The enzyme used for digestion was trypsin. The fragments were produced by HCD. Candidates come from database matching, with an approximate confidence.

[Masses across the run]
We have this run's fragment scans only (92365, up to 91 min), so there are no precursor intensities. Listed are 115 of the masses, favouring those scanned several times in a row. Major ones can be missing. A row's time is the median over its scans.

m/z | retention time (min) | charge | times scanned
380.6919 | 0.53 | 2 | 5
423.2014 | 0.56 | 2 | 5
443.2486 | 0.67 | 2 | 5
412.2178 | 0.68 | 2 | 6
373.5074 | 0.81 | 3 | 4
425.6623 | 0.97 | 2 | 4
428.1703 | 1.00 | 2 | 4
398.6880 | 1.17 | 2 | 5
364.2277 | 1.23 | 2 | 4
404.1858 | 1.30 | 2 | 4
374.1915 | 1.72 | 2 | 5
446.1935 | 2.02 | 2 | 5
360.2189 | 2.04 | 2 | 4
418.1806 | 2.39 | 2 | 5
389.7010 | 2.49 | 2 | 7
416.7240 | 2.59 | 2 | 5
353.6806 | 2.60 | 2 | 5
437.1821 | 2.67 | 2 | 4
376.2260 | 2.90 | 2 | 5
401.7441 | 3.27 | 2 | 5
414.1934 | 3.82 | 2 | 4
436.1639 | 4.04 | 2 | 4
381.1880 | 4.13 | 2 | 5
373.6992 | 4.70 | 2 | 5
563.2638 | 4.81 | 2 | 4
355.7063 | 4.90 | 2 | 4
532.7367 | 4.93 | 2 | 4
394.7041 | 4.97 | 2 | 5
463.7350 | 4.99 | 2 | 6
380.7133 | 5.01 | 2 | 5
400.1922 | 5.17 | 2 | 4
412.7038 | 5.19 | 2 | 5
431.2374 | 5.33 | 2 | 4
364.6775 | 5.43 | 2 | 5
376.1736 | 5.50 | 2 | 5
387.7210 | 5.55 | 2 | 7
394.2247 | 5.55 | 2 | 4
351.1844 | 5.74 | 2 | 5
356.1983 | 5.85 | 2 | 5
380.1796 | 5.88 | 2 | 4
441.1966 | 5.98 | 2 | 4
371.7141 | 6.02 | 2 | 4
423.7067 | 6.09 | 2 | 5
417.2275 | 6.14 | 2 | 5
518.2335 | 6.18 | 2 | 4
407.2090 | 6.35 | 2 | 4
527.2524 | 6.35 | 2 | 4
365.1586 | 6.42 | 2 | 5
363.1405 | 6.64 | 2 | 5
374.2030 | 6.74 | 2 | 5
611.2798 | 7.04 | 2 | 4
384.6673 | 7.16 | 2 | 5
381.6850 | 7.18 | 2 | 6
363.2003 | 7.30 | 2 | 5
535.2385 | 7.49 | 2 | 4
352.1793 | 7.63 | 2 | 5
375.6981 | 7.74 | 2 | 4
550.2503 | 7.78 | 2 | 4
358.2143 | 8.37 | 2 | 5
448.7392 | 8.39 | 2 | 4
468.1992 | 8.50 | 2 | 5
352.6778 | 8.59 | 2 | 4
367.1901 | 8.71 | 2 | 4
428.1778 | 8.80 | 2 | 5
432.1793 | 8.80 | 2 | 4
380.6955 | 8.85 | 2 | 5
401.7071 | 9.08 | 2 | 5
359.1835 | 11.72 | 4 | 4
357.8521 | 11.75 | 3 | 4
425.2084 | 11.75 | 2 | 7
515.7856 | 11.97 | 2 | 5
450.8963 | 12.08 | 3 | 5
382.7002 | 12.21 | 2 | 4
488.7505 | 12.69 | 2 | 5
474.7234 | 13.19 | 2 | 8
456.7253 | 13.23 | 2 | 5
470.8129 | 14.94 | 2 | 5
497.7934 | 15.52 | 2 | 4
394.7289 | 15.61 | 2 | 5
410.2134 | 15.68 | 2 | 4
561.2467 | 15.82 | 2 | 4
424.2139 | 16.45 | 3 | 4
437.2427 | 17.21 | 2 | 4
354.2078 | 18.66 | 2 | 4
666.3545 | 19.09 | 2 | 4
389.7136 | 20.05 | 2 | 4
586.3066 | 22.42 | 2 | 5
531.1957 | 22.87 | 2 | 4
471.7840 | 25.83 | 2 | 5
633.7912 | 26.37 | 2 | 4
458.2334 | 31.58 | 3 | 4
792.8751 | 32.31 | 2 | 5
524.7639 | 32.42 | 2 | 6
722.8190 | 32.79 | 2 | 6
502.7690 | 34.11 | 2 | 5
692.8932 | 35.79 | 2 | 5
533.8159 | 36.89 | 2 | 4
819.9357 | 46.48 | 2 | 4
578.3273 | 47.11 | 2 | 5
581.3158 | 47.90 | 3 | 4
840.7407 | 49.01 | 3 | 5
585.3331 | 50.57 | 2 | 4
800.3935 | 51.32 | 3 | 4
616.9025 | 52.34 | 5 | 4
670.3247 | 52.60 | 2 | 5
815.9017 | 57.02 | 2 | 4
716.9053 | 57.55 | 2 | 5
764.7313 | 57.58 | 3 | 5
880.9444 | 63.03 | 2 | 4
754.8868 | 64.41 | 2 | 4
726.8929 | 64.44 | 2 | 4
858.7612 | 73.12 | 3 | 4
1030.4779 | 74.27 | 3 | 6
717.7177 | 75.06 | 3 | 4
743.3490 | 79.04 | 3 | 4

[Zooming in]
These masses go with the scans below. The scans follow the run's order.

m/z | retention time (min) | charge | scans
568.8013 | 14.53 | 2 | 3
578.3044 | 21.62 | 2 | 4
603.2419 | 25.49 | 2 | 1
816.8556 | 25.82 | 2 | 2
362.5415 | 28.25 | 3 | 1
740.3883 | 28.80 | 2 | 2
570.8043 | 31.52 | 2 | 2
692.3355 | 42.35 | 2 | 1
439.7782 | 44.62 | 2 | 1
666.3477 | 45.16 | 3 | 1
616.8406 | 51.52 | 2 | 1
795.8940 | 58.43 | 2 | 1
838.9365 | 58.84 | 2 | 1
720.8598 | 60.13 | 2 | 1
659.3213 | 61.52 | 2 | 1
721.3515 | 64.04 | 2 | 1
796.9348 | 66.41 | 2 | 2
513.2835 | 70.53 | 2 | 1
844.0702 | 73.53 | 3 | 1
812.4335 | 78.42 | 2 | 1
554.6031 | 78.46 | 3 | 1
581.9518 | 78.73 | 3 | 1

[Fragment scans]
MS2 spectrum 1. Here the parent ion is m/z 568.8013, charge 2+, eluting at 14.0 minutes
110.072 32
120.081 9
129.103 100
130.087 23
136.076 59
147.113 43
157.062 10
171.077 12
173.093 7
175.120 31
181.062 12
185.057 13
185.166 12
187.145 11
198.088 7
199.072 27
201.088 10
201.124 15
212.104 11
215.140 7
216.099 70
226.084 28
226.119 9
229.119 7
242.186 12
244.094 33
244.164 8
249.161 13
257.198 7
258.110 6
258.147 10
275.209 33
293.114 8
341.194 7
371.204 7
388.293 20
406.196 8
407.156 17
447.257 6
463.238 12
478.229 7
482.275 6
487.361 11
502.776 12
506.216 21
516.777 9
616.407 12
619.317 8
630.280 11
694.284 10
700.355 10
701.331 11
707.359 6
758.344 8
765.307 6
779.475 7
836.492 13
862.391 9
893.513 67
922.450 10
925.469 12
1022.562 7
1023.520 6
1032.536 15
Suggested sequence: NEGGYEVIKK
Estimated probability: 99%
Annotation: y1 +K 147.113, y2 +K 275.209, y3 +I 388.293, y4 +V 487.361, y5 +E 616.407, y6 +Y 779.475, y7 +G 836.492, y8 +G 893.513, y8++ 447.257, y9 +E 1022.562, b2 +NE 244.094, b8 862.391, y1-H2O 129.103, y1-NH3 130.087, y2-H2O 257.198, y9-H2O++ 502.776, b2-H2O 226.084, a2 216.099, internal-EV-CO 201.124, internal-EV 229.119, internal-IK 242.186, internal-YE 293.114, internal-EGGY 407.156, imm Y 136.076

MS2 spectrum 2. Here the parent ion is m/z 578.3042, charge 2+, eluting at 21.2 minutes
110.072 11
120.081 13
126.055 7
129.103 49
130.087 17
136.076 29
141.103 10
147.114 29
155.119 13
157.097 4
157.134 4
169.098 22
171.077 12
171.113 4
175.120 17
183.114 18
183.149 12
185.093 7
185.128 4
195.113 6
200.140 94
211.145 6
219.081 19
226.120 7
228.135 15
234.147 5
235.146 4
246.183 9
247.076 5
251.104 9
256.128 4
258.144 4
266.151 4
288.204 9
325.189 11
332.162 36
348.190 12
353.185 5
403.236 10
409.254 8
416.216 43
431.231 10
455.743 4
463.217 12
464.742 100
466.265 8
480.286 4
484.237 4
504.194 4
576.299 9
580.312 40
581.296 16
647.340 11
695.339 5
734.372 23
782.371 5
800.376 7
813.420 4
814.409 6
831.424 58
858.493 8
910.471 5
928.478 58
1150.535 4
Suggested sequence: NLPPSAIDNSK
Estimated probability: 99%
Annotation: y1 +K 147.114, y2 +S 234.147, y3 +N 348.190, y4 +D 463.217, y5 +I 576.299, y6 +A 647.340, y7 +S 734.372, y8 +P 831.424, y8++ 416.216, y9 +P 928.478, y9++ 464.742, b2 +NL 228.135, b3 +P 325.189, b6 +PSA 580.312, y1-H2O 129.103, y1-NH3 130.087, y8-H2O 813.420, y9-H2O 910.471, a2 200.140, internal-PS-CO 157.097, internal-AI-CO 157.134, internal-LP-CO 183.149, internal-PS 185.093, internal-AI 185.128, internal-PP 195.113, internal-LP 211.145, internal-PSA 256.128, internal-PPSA 353.185, internal-PPSAI 466.265, internal-PPSAID 581.296

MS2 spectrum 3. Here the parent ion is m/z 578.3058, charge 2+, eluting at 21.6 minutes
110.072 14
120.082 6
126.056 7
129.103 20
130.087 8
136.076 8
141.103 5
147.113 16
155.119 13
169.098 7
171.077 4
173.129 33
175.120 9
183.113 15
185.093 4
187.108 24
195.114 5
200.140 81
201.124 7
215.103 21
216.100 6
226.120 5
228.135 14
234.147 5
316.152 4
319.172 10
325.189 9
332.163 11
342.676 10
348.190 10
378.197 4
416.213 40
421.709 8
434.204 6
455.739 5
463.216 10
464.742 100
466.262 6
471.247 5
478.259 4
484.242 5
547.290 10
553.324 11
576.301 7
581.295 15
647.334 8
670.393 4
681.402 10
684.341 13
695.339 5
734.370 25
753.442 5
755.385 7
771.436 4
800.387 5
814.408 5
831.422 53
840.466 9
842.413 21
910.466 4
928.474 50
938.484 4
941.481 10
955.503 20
The same precursor as scan 2 and at about the same time. Shared peaks include that scan's y4, y5, y6, y7, y8, y8++, y9 and y9++.
Suggested sequence: NLPPSAIDNSK
Estimated probability: 99%
Annotation: y1 +K 147.113, y2 +S 234.147, y3 +N 348.190, y4 +D 463.216, y5 +I 576.301, y6 +A 647.334, y7 +S 734.370, y8 +P 831.422, y8++ 416.213, y9 +P 928.474, y9++ 464.742, b2 +NL 228.135, b3 +P 325.189, y1-H2O 129.103, y1-NH3 130.087, y9-H2O 910.466, y9-H2O++ 455.739, a2 200.140, internal-PS 185.093, internal-PP 195.114, internal-PSAID 484.242, internal-PPSAID 581.295

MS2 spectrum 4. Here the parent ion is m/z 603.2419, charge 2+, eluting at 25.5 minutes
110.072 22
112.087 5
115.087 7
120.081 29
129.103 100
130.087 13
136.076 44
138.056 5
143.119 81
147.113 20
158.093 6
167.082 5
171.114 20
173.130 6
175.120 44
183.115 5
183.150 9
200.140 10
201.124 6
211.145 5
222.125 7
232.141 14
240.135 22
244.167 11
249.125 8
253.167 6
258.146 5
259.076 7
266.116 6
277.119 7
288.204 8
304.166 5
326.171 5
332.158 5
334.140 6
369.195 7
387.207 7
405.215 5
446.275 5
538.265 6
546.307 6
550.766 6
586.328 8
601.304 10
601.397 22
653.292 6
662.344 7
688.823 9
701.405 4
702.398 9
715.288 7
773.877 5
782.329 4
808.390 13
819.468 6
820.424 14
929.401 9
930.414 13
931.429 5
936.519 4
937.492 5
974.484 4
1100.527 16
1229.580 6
Suggested sequence: EM[+15.9949]FEDAYER
Estimated probability: 90%
Annotation: y1 +R 175.120, y2 +E 304.166, y4 +AY 538.265, y5 +D 653.292, y6 +E 782.329, y7 +F 929.401, y1-NH3 158.093, b2-H2O 259.076, imm R-NH3 112.087, imm F 120.081, imm Y 136.076

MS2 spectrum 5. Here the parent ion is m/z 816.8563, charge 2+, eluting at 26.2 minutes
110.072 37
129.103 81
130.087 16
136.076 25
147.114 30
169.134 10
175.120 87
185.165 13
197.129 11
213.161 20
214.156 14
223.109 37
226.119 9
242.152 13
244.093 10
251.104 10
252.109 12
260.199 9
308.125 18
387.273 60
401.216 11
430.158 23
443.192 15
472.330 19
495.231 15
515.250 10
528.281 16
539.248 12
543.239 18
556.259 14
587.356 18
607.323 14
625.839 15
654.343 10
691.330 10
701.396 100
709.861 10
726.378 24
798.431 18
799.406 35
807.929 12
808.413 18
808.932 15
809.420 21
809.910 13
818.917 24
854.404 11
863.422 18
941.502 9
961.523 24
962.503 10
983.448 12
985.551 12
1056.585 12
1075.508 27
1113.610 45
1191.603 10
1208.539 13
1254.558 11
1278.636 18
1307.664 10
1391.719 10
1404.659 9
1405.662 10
Suggested sequence: SYGADGVEYSEQAEK
Estimated probability: 90%
Annotation: y1 +K 147.114, y6 691.330, y7 +Y 854.404, y8 +E 983.448, y11 +DGV 1254.558, b2 +SY 251.104, b3 +G 308.125, y1-H2O 129.103, y1-NH3 130.087, a2 223.109, imm Y 136.076

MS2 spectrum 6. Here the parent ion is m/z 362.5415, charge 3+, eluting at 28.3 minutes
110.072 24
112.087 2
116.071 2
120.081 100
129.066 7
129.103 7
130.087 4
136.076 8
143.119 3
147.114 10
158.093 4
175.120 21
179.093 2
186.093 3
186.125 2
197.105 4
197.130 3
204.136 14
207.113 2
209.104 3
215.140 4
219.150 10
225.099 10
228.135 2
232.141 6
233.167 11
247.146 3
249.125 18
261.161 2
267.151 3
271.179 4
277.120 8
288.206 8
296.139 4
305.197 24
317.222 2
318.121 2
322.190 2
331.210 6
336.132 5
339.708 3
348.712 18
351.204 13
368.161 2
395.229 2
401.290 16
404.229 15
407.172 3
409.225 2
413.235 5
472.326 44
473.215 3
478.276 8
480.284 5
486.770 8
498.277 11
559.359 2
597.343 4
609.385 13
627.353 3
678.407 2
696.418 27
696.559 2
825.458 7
Suggested sequence: LFESHAILR
Estimated probability: 99%
Annotation: y1 +R 175.120, y2 +L 288.206, y3 +I 401.290, y4 +A 472.326, y5 +H 609.385, y5++ 305.197, y6 +S 696.418, y6++ 348.712, y7 +E 825.458, y7++ 413.235, y8++ +F 486.770, b2 +LF 261.161, y1-NH3 158.093, y2-NH3 271.179, y6-H2O 678.407, y6-H2O++ 339.708, y7-H2O++ 404.229, a2 233.167, internal-SH-CO 197.105, internal-HA 209.104, internal-SH 225.099, internal-FE-CO 249.125, internal-FE 277.120, internal-SHA 296.139, internal-HAI 322.190, imm H 110.072, imm R-NH3 112.087, imm F 120.081

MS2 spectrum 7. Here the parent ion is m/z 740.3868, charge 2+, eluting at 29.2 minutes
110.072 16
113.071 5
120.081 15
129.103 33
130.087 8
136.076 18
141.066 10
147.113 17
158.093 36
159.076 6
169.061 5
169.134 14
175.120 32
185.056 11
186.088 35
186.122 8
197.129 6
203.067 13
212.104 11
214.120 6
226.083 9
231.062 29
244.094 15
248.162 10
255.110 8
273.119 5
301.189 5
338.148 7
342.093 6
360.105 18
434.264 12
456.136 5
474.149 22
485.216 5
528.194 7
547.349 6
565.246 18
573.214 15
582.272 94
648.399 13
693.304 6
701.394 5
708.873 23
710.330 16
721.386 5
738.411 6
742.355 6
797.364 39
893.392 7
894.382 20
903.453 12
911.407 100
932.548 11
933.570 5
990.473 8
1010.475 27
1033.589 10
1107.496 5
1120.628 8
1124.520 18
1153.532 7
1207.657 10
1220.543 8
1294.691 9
Suggested sequence: NASSSTGNITLSVTK
Estimated probability: 99%
Annotation: y1 +K 147.113, y2 +T 248.162, y4 +SV 434.264, y5 +L 547.349, y6 +T 648.399, y9 +GNI 932.548, y10 +T 1033.589, y11 +S 1120.628, y12 +S 1207.657, y13 +S 1294.691, b2 +NA 186.088, b3 +S 273.119, y1-H2O 129.103, y1-NH3 130.087, b2-NH3 169.061, b3-H2O 255.110, a2 158.093

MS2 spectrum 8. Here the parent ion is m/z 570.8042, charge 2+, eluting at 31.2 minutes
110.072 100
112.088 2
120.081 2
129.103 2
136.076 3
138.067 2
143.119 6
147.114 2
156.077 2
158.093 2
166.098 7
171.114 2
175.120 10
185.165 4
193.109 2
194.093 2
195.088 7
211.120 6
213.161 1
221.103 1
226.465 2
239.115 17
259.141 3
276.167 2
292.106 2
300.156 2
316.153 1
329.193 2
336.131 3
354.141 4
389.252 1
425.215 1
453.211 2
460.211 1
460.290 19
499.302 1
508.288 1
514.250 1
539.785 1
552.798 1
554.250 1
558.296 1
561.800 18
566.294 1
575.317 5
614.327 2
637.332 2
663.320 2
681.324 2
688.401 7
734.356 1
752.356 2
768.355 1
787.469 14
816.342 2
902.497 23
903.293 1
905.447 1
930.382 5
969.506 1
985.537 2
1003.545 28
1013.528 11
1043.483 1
Suggested sequence: HTDVLDAITR
Estimated probability: 99%
Annotation: y1 +R 175.120, y2 +T 276.167, y3 +I 389.252, y4 +A 460.290, y5 +D 575.317, y6 +L 688.401, y7 +V 787.469, y8 +D 902.497, y9 +T 1003.545, b2 +HT 239.115, b3 +D 354.141, b4 +V 453.211, b5 +L 566.294, b6 +D 681.324, b7 +A 752.356, y1-NH3 158.093, y2-NH3 259.141, y5-NH3 558.296, y9-H2O 985.537, b2-H2O 221.103, b3-H2O 336.131, b7-H2O 734.356, a2 211.120, a4 425.215, precursor-H2O++ 561.800, internal-VL-CO 185.165, internal-VL 213.161, internal-LDA 300.156, internal-TDV 316.153, imm H 110.072, imm R-NH3 112.088

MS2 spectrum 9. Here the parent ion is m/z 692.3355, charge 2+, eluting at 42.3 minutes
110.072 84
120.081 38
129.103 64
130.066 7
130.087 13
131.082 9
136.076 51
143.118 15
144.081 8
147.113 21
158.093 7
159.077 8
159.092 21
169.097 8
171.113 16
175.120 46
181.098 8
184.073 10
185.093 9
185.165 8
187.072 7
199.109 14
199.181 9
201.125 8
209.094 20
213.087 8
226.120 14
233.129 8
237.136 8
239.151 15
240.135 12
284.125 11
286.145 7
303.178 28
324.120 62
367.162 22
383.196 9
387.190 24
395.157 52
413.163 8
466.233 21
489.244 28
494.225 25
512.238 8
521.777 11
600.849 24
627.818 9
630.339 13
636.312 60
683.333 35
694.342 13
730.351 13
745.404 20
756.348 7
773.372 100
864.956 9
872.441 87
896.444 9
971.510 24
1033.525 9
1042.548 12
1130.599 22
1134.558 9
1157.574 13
Suggested sequence: EPDAVVHFGEQR
Estimated probability: 99%
Annotation: y1 +R 175.120, y2 +Q 303.178, y4 +GE 489.244, y5 +F 636.312, y6 +H 773.372, y6++ 387.190, y7 +V 872.441, y8 +V 971.510, y9 +A 1042.548, y9++ 521.777, y10 +D 1157.574, y11++ +P 627.818, b5 512.238, y1-NH3 158.093, y6-NH3 756.348, b2-H2O 209.094, b3-H2O 324.120, b4-H2O 395.157, b5-H2O 494.225, b7-H2O 730.351, a2 199.109, precursor-H2O++ 683.333, internal-AV-CO 143.118, internal-DA-CO 159.077, internal-AV 171.113, internal-PD-CO 185.093, internal-DA 187.072, internal-PD 213.087, internal-VH 237.136, internal-PDA 284.125, internal-PDAV 383.196, imm H 110.072, imm F 120.081

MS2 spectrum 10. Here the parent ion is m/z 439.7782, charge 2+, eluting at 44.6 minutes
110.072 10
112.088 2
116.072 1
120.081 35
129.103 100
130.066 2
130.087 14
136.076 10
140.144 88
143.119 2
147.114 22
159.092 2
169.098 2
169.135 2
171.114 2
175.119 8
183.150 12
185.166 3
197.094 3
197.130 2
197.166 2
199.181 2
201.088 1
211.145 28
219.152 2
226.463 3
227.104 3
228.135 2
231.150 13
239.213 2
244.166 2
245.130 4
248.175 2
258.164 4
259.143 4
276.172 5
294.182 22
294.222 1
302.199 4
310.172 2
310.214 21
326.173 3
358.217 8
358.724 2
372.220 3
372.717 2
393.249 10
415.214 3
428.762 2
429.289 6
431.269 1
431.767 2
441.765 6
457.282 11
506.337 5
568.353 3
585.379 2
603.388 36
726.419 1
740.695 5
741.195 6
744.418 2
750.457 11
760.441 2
Suggested sequence: KFPLVFK
Estimated probability: 99%
Annotation: y1 +K 147.114, y2 +F 294.182, y3 +V 393.249, y4 +L 506.337, y5 +P 603.388, y5++ 302.199, y6 +F 750.457, b2 +KF 276.172, b5 +PLV 585.379, y1-H2O 129.103, y1-NH3 130.087, b2-H2O 258.164, b2-NH3 259.143, b5-NH3 568.353, b6-NH3++ 358.217, a2 248.175, precursor-NH3++ 431.269, internal-PLV 310.214, internal-FPLV 457.282, imm F 120.081

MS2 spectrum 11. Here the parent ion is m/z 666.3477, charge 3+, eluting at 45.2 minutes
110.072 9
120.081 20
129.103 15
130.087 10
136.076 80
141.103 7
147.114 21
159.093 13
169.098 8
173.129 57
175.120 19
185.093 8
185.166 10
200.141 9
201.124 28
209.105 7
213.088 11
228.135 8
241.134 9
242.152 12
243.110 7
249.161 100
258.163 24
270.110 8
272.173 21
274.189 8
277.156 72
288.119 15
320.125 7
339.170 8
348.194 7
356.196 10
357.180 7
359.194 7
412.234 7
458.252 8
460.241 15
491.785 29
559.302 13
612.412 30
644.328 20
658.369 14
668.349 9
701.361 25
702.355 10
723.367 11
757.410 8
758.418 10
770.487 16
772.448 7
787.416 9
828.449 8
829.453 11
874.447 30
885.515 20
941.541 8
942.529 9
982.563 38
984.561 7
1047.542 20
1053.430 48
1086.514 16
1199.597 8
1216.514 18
Suggested sequence: SIIQNIEIGTMFTHHQK
Estimated probability: 90%
Annotation: y1 +K 147.114, y3 +HQ 412.234, y9 1086.514, y10 +I 1199.597, b2 +SI 201.124, y1-H2O 129.103, y1-NH3 130.087, a2 173.129, imm H 110.072, imm F 120.081

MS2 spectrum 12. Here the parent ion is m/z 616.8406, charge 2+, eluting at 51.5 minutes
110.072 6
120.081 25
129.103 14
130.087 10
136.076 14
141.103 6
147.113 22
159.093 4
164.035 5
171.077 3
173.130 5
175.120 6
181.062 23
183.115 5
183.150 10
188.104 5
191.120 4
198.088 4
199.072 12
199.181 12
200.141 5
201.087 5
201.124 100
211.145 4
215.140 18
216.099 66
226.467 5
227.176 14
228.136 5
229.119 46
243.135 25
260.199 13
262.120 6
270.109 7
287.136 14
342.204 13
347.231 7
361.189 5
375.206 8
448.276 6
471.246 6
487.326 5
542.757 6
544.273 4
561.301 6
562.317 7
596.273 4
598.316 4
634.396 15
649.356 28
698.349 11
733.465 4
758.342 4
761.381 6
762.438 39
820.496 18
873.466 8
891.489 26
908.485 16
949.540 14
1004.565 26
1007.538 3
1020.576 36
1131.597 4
Suggested sequence: DILEISNTSLK
Estimated probability: 99%
Annotation: y1 +K 147.113, y2 +L 260.199, y3 +S 347.231, y4 +T 448.276, y5 +N 562.317, y6 +S 649.356, y7 +I 762.438, y8 +E 891.489, y9 +L 1004.565, b2 +DI 229.119, b3 +L 342.204, b4 +E 471.246, y1-H2O 129.103, y1-NH3 130.087, y8-H2O 873.466, a2 201.124, internal-NT-CO 188.104, internal-NT-H2O 198.088, internal-IL-CO 199.181, internal-LE-CO 215.140, internal-NT 216.099, internal-IL 227.176, internal-LE 243.135

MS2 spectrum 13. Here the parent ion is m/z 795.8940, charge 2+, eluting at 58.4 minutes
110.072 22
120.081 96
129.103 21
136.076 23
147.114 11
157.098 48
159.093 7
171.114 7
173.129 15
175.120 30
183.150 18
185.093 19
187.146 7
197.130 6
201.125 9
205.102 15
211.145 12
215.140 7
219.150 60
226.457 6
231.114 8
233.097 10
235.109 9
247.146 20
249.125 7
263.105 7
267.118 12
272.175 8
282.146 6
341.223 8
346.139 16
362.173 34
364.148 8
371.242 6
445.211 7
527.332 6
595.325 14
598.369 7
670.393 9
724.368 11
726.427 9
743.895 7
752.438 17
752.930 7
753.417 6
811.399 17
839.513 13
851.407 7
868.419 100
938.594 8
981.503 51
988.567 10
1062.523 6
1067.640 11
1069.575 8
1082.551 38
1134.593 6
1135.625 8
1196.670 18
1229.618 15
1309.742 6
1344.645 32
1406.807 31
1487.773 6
Suggested sequence: FVDFTIGSESGYIR
Estimated probability: 99%
Annotation: y1 +R 175.120, y5 595.325, y6 +E 724.368, y7 +S 811.399, y8 +G 868.419, y9 +I 981.503, y10 +T 1082.551, y11 +F 1229.618, y12 +D 1344.645, b2 +FV 247.146, b3 +D 362.173, a2 219.150, internal-IG 171.114, internal-TI-CO 187.146, internal-TI-H2O 197.130, internal-TI 215.140, internal-FT-H2O 231.114, internal-DF-CO 235.109, internal-FT 249.125, internal-DF 263.105, imm F 120.081, imm Y 136.076
Looks chimeric with: SPPIEEVIQAGVVPR, 2+, precursor 795.95. Ions: b2 185.093, y2 272.175, b3 282.146, y3 371.242, y5 527.332, y6 598.369, y7 726.427, y8 839.513, y11 1196.670, y13 1406.807

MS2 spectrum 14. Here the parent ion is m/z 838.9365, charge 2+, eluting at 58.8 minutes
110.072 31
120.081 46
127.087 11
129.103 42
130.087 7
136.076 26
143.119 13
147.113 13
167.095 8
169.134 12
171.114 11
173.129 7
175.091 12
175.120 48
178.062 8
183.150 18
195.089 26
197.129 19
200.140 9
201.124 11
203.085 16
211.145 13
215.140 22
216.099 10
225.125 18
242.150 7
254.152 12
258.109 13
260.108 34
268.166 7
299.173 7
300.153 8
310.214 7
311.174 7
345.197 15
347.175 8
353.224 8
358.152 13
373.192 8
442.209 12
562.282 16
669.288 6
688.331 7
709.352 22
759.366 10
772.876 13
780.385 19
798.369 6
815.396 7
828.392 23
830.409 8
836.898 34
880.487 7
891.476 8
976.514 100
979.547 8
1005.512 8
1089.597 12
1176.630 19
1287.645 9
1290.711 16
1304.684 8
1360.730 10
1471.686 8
Suggested sequence: AMGLQSLPVAFGSEAAK
Estimated probability: 99%
Annotation: y1 +K 147.113, y6 562.282, y7 +F 709.352, y8 +A 780.385, y10 +PV 976.514, y11 +L 1089.597, y12 +S 1176.630, y13 +Q 1304.684, b2 +AM 203.085, b3 +G 260.108, b4 +L 373.192, y1-H2O 129.103, y1-NH3 130.087, y2-H2O 200.140, y2-NH3 201.124, a2 175.091, a4 345.197, internal-PVA 268.166, internal-GLQ 299.173, internal-LPV 310.214, imm F 120.081

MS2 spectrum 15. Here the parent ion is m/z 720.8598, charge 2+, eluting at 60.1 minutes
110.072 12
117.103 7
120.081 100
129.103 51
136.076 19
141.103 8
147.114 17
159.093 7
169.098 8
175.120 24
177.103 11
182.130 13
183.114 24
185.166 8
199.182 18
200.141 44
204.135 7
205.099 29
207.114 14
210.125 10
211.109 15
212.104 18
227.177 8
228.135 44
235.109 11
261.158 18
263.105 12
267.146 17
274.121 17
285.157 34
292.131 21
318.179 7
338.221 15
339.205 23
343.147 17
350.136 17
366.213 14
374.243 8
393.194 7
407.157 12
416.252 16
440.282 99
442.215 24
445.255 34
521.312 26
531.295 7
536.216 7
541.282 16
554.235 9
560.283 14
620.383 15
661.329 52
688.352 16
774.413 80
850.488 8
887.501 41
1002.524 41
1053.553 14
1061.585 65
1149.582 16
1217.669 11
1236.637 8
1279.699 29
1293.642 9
Suggested sequence: FGSFDILTDNGVR
Estimated probability: 99%
Annotation: y1 +R 175.120, y4 +NGV 445.255, y5 +D 560.283, y6 +T 661.329, y7 +L 774.413, y8 +I 887.501, y9 +D 1002.524, y10 +F 1149.582, y11 +S 1236.637, y12 +G 1293.642, b2 +FG 205.099, b3 +S 292.131, b5 +FD 554.235, b3-H2O 274.121, b5-H2O 536.216, a2 177.103, internal-SFD 350.136, internal-GSFD 407.157, imm F 120.081

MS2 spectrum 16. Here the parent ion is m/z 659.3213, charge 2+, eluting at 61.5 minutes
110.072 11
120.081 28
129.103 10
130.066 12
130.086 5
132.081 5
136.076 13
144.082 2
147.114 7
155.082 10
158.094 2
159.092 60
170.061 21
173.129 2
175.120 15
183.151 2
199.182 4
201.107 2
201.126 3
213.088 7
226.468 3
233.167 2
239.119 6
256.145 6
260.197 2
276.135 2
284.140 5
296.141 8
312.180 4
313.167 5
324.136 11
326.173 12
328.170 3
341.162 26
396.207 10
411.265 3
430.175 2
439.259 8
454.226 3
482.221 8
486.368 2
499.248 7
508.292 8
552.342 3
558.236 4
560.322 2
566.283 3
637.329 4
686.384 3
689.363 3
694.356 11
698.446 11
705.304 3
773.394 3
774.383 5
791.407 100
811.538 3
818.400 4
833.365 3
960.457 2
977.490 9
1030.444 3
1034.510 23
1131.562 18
Suggested sequence: WPGWPGESVFR
Estimated probability: 99%
Annotation: y1 +R 175.120, y4 +SVF 508.292, y5 +E 637.329, y6 +G 694.356, y7 +P 791.407, y7++ 396.207, y8 +W 977.490, y9 +G 1034.510, y10 +P 1131.562, y10++ 566.283, b2 +WP 284.140, b3 +G 341.162, y1-NH3 158.094, y7-H2O 773.394, y7-NH3 774.383, y8-NH3 960.457, a2 256.145, a3 313.167, internal-PG 155.082, imm F 120.081, imm W 159.092

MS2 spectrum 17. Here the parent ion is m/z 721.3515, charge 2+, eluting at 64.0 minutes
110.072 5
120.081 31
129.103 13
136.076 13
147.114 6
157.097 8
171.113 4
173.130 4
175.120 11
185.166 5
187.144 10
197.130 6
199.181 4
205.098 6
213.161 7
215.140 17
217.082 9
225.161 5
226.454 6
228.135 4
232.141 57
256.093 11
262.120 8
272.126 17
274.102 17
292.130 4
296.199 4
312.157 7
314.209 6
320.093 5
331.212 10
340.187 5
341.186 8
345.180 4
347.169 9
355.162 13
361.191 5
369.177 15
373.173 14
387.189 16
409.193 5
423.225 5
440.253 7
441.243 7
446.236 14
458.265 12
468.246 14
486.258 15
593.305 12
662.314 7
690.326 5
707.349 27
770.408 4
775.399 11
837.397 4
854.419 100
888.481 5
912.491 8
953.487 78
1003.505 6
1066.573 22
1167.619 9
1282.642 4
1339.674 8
Relative to scan 15, the neutral mass is about 0.98 Da heavier. Shared peaks include scan 15's b2, b3 and y1. Shifted by that mass: scan 15's y4 to 446.236, y6 to 662.314, y7 to 775.399, y8 to 888.481, y9 to 1003.505.
Suggested sequence: FGSFDILTDN[+0.9840]GVR
Estimated probability: 90%
Annotation: y1 +R 175.120, y3 +GV 331.212, y4 +N[+0.9840] 446.236, y6 +TD 662.314, y7 +L 775.399, y8 +I 888.481, y9 +D 1003.505, b2 +FG 205.098, b3 +S 292.130, imm F 120.081

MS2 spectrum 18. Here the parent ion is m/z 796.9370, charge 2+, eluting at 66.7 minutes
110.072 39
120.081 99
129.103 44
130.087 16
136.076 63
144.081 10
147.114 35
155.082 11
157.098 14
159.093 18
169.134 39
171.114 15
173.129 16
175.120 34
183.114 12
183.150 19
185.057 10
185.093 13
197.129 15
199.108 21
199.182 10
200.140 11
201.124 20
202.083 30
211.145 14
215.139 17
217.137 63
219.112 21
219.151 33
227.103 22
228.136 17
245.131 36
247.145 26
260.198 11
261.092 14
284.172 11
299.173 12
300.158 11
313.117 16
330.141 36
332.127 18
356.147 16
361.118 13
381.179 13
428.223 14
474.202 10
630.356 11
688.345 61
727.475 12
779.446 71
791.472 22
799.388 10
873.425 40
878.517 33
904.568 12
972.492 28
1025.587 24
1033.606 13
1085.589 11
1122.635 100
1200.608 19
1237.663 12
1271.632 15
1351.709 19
Suggested sequence: VFSPEEISAM[+15.9949]ILIK
Estimated probability: 99%
Annotation: y1 +K 147.114, y2 +I 260.198, y7 791.472, y8 +I 904.568, y9 +E 1033.606, y11++ +PE 630.356, b2 +VF 247.145, y1-H2O 129.103, y1-NH3 130.087, y7-CH4SO 727.475, a2 219.151, imm F 120.081
Looks chimeric with: SNQIMEALNLADIVGQPYGSHK, 3+, precursor 795.74. Ions: b2 202.083, y2 284.172, b3 330.141, y6 688.345, y8 873.425, y9 972.492, y11 1200.608

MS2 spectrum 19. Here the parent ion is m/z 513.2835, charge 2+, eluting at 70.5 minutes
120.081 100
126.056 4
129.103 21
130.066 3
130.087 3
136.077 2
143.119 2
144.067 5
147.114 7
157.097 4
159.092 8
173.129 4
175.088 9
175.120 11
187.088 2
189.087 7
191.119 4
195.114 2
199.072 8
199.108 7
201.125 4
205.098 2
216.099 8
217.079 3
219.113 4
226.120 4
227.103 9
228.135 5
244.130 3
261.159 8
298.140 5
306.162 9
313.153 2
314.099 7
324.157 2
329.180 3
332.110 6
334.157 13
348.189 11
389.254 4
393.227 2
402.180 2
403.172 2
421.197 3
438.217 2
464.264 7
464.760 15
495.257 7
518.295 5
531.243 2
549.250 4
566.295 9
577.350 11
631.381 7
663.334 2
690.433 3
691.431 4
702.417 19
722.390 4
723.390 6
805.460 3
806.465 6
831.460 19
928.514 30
Suggested sequence: PPEALEITR
Estimated probability: 99%
Annotation: y1 +R 175.120, y3 +IT 389.254, y4 +E 518.295, y5 +L 631.381, y6 +A 702.417, y7 +E 831.460, y8 +P 928.514, y8++ 464.760, b2 +PP 195.114, b3 +E 324.157, internal-PEA 298.140

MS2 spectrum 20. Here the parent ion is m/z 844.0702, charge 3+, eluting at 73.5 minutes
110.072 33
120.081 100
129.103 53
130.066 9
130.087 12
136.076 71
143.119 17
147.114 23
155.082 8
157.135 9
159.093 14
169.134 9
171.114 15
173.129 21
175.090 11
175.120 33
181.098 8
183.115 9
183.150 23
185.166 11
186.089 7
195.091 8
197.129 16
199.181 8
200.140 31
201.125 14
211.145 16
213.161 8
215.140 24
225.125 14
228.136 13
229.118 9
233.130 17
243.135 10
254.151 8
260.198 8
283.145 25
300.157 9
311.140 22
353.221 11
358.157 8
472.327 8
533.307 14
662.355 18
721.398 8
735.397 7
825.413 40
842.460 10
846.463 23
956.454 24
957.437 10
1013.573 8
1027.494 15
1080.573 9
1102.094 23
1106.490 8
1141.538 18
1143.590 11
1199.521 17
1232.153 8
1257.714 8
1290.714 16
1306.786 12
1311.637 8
Suggested sequence: SIGPSMFEGEALGLNAMYETGSIR
Estimated probability: 90%
Annotation: y1 +R 175.120, y5 533.307, y6 +E 662.355, y7 +Y 825.413, y8 +M 956.454, y9 +A 1027.494, y10 +N 1141.538, y12 +GL 1311.637, b2 +SI 201.125, b11 1106.490, b2-H2O 183.115, a2 173.129, imm F 120.081, imm Y 136.076

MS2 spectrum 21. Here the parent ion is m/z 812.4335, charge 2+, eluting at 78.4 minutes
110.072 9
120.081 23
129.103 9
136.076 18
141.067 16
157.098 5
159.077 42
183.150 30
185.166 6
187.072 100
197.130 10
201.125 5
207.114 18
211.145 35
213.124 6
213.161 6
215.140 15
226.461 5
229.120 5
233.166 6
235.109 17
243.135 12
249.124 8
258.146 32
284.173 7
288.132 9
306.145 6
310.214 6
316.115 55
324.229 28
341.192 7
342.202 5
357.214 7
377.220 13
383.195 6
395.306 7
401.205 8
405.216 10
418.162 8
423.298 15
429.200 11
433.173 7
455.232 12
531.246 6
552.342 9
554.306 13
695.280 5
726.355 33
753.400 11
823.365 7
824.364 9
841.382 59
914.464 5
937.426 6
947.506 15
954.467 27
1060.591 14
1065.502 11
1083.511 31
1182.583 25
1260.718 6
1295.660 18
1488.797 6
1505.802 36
Suggested sequence: AYESILSEIESLAAK
Estimated probability: 90%
Annotation: y9 947.506, y10 +L 1060.591, y12 +SI 1260.718, b2 +AY 235.109, y1-H2O 129.103, y2-NH3 201.125, y7-H2O++ 357.214, b4-H2O 433.173, a2 207.114, imm Y 136.076

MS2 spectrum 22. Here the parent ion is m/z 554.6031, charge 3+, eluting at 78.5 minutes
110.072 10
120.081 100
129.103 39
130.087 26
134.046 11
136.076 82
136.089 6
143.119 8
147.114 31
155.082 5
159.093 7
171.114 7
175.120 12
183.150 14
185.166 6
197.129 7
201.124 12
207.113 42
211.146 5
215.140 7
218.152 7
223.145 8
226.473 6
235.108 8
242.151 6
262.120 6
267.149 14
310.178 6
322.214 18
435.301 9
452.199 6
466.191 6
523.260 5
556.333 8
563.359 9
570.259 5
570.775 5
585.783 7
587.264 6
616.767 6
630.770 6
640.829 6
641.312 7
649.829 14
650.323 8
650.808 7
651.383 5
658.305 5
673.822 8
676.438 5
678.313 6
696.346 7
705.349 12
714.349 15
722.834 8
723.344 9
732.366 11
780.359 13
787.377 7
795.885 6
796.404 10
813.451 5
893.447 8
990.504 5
Suggested sequence: AYESILSEIESLAAK plus a calcium ion in place of two protons (+37.947 Da), site not determined
Estimated probability: 40%
Annotation: y1 +K 147.114, y2 +A 218.152, y12++ 649.829, y13++ +E 714.349, y14++ +Y 795.885, b2 +AY 235.108, y1-H2O 129.103, y1-NH3 130.087, y2-NH3 201.124, y12-H2O++ 640.829, y12-NH3++ 641.312, y13-H2O++ 705.349, y14-NH3++ 787.377, a2 207.113, imm Y 136.076

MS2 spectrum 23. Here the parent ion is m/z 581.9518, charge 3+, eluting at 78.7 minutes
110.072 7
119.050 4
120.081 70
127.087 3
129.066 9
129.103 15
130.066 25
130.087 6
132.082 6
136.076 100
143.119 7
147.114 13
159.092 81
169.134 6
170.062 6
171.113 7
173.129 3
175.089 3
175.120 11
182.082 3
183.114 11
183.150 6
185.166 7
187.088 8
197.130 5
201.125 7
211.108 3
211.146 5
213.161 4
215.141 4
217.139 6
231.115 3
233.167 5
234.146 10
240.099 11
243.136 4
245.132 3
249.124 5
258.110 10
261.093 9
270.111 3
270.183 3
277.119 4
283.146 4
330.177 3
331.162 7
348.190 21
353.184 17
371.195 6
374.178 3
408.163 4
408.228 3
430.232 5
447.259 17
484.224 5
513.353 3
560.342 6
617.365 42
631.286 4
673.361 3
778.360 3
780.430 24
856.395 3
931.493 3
Suggested sequence: EQLMEFWYGLVNSK
Estimated probability: 99%
Annotation: y1 +K 147.114, y2 +S 234.146, y3 +N 348.190, y4 +V 447.259, y5 +L 560.342, y6 +G 617.365, y7 +Y 780.430, b2 +EQ 258.110, b3 +L 371.195, b5 +ME 631.286, y1-H2O 129.103, y1-NH3 130.087, y3-H2O 330.177, y3-NH3 331.162, y4-NH3 430.232, b2-H2O 240.099, b3-H2O 353.184, b4-H2O 484.224, internal-GL-CO 143.119, internal-GL 171.113, internal-LV-CO 185.166, internal-LV 213.161, internal-LM-CO 217.139, internal-LM 245.132, internal-EF-CO 249.124, internal-ME 261.093, internal-GLV 270.183, internal-EF 277.119, internal-LME 374.178, internal-MEF 408.163, imm F 120.081, imm Y 136.076, imm W 159.092

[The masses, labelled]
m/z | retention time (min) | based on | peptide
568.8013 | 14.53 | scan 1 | NEGGYEVIKK
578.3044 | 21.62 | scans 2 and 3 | NLPPSAIDNSK
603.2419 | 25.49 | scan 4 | EM[+15.9949]FEDAYER
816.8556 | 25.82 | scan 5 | SYGADGVEYSEQAEK
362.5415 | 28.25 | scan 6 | LFESHAILR
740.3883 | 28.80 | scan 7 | NASSSTGNITLSVTK
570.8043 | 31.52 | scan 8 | HTDVLDAITR
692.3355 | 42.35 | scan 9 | EPDAVVHFGEQR
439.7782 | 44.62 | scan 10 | KFPLVFK
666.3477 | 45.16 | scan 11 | SIIQNIEIGTMFTHHQK
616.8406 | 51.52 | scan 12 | DILEISNTSLK
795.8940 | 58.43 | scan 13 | FVDFTIGSESGYIR
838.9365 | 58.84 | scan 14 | AMGLQSLPVAFGSEAAK
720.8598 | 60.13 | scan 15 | FGSFDILTDNGVR
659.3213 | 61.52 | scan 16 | WPGWPGESVFR
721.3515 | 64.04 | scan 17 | FGSFDILTDN[+0.9840]GVR
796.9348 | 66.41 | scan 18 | VFSPEEISAM[+15.9949]ILIK
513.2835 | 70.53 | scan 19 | PPEALEITR
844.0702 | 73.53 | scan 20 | SIGPSMFEGEALGLNAMYETGSIR
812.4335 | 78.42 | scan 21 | AYESILSEIESLAAK
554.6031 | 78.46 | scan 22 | AYESILSEIESLAAK with a calcium ion in place of two protons (+37.947 Da) (unlocalised) (only a guess)
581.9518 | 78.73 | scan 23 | EQLMEFWYGLVNSK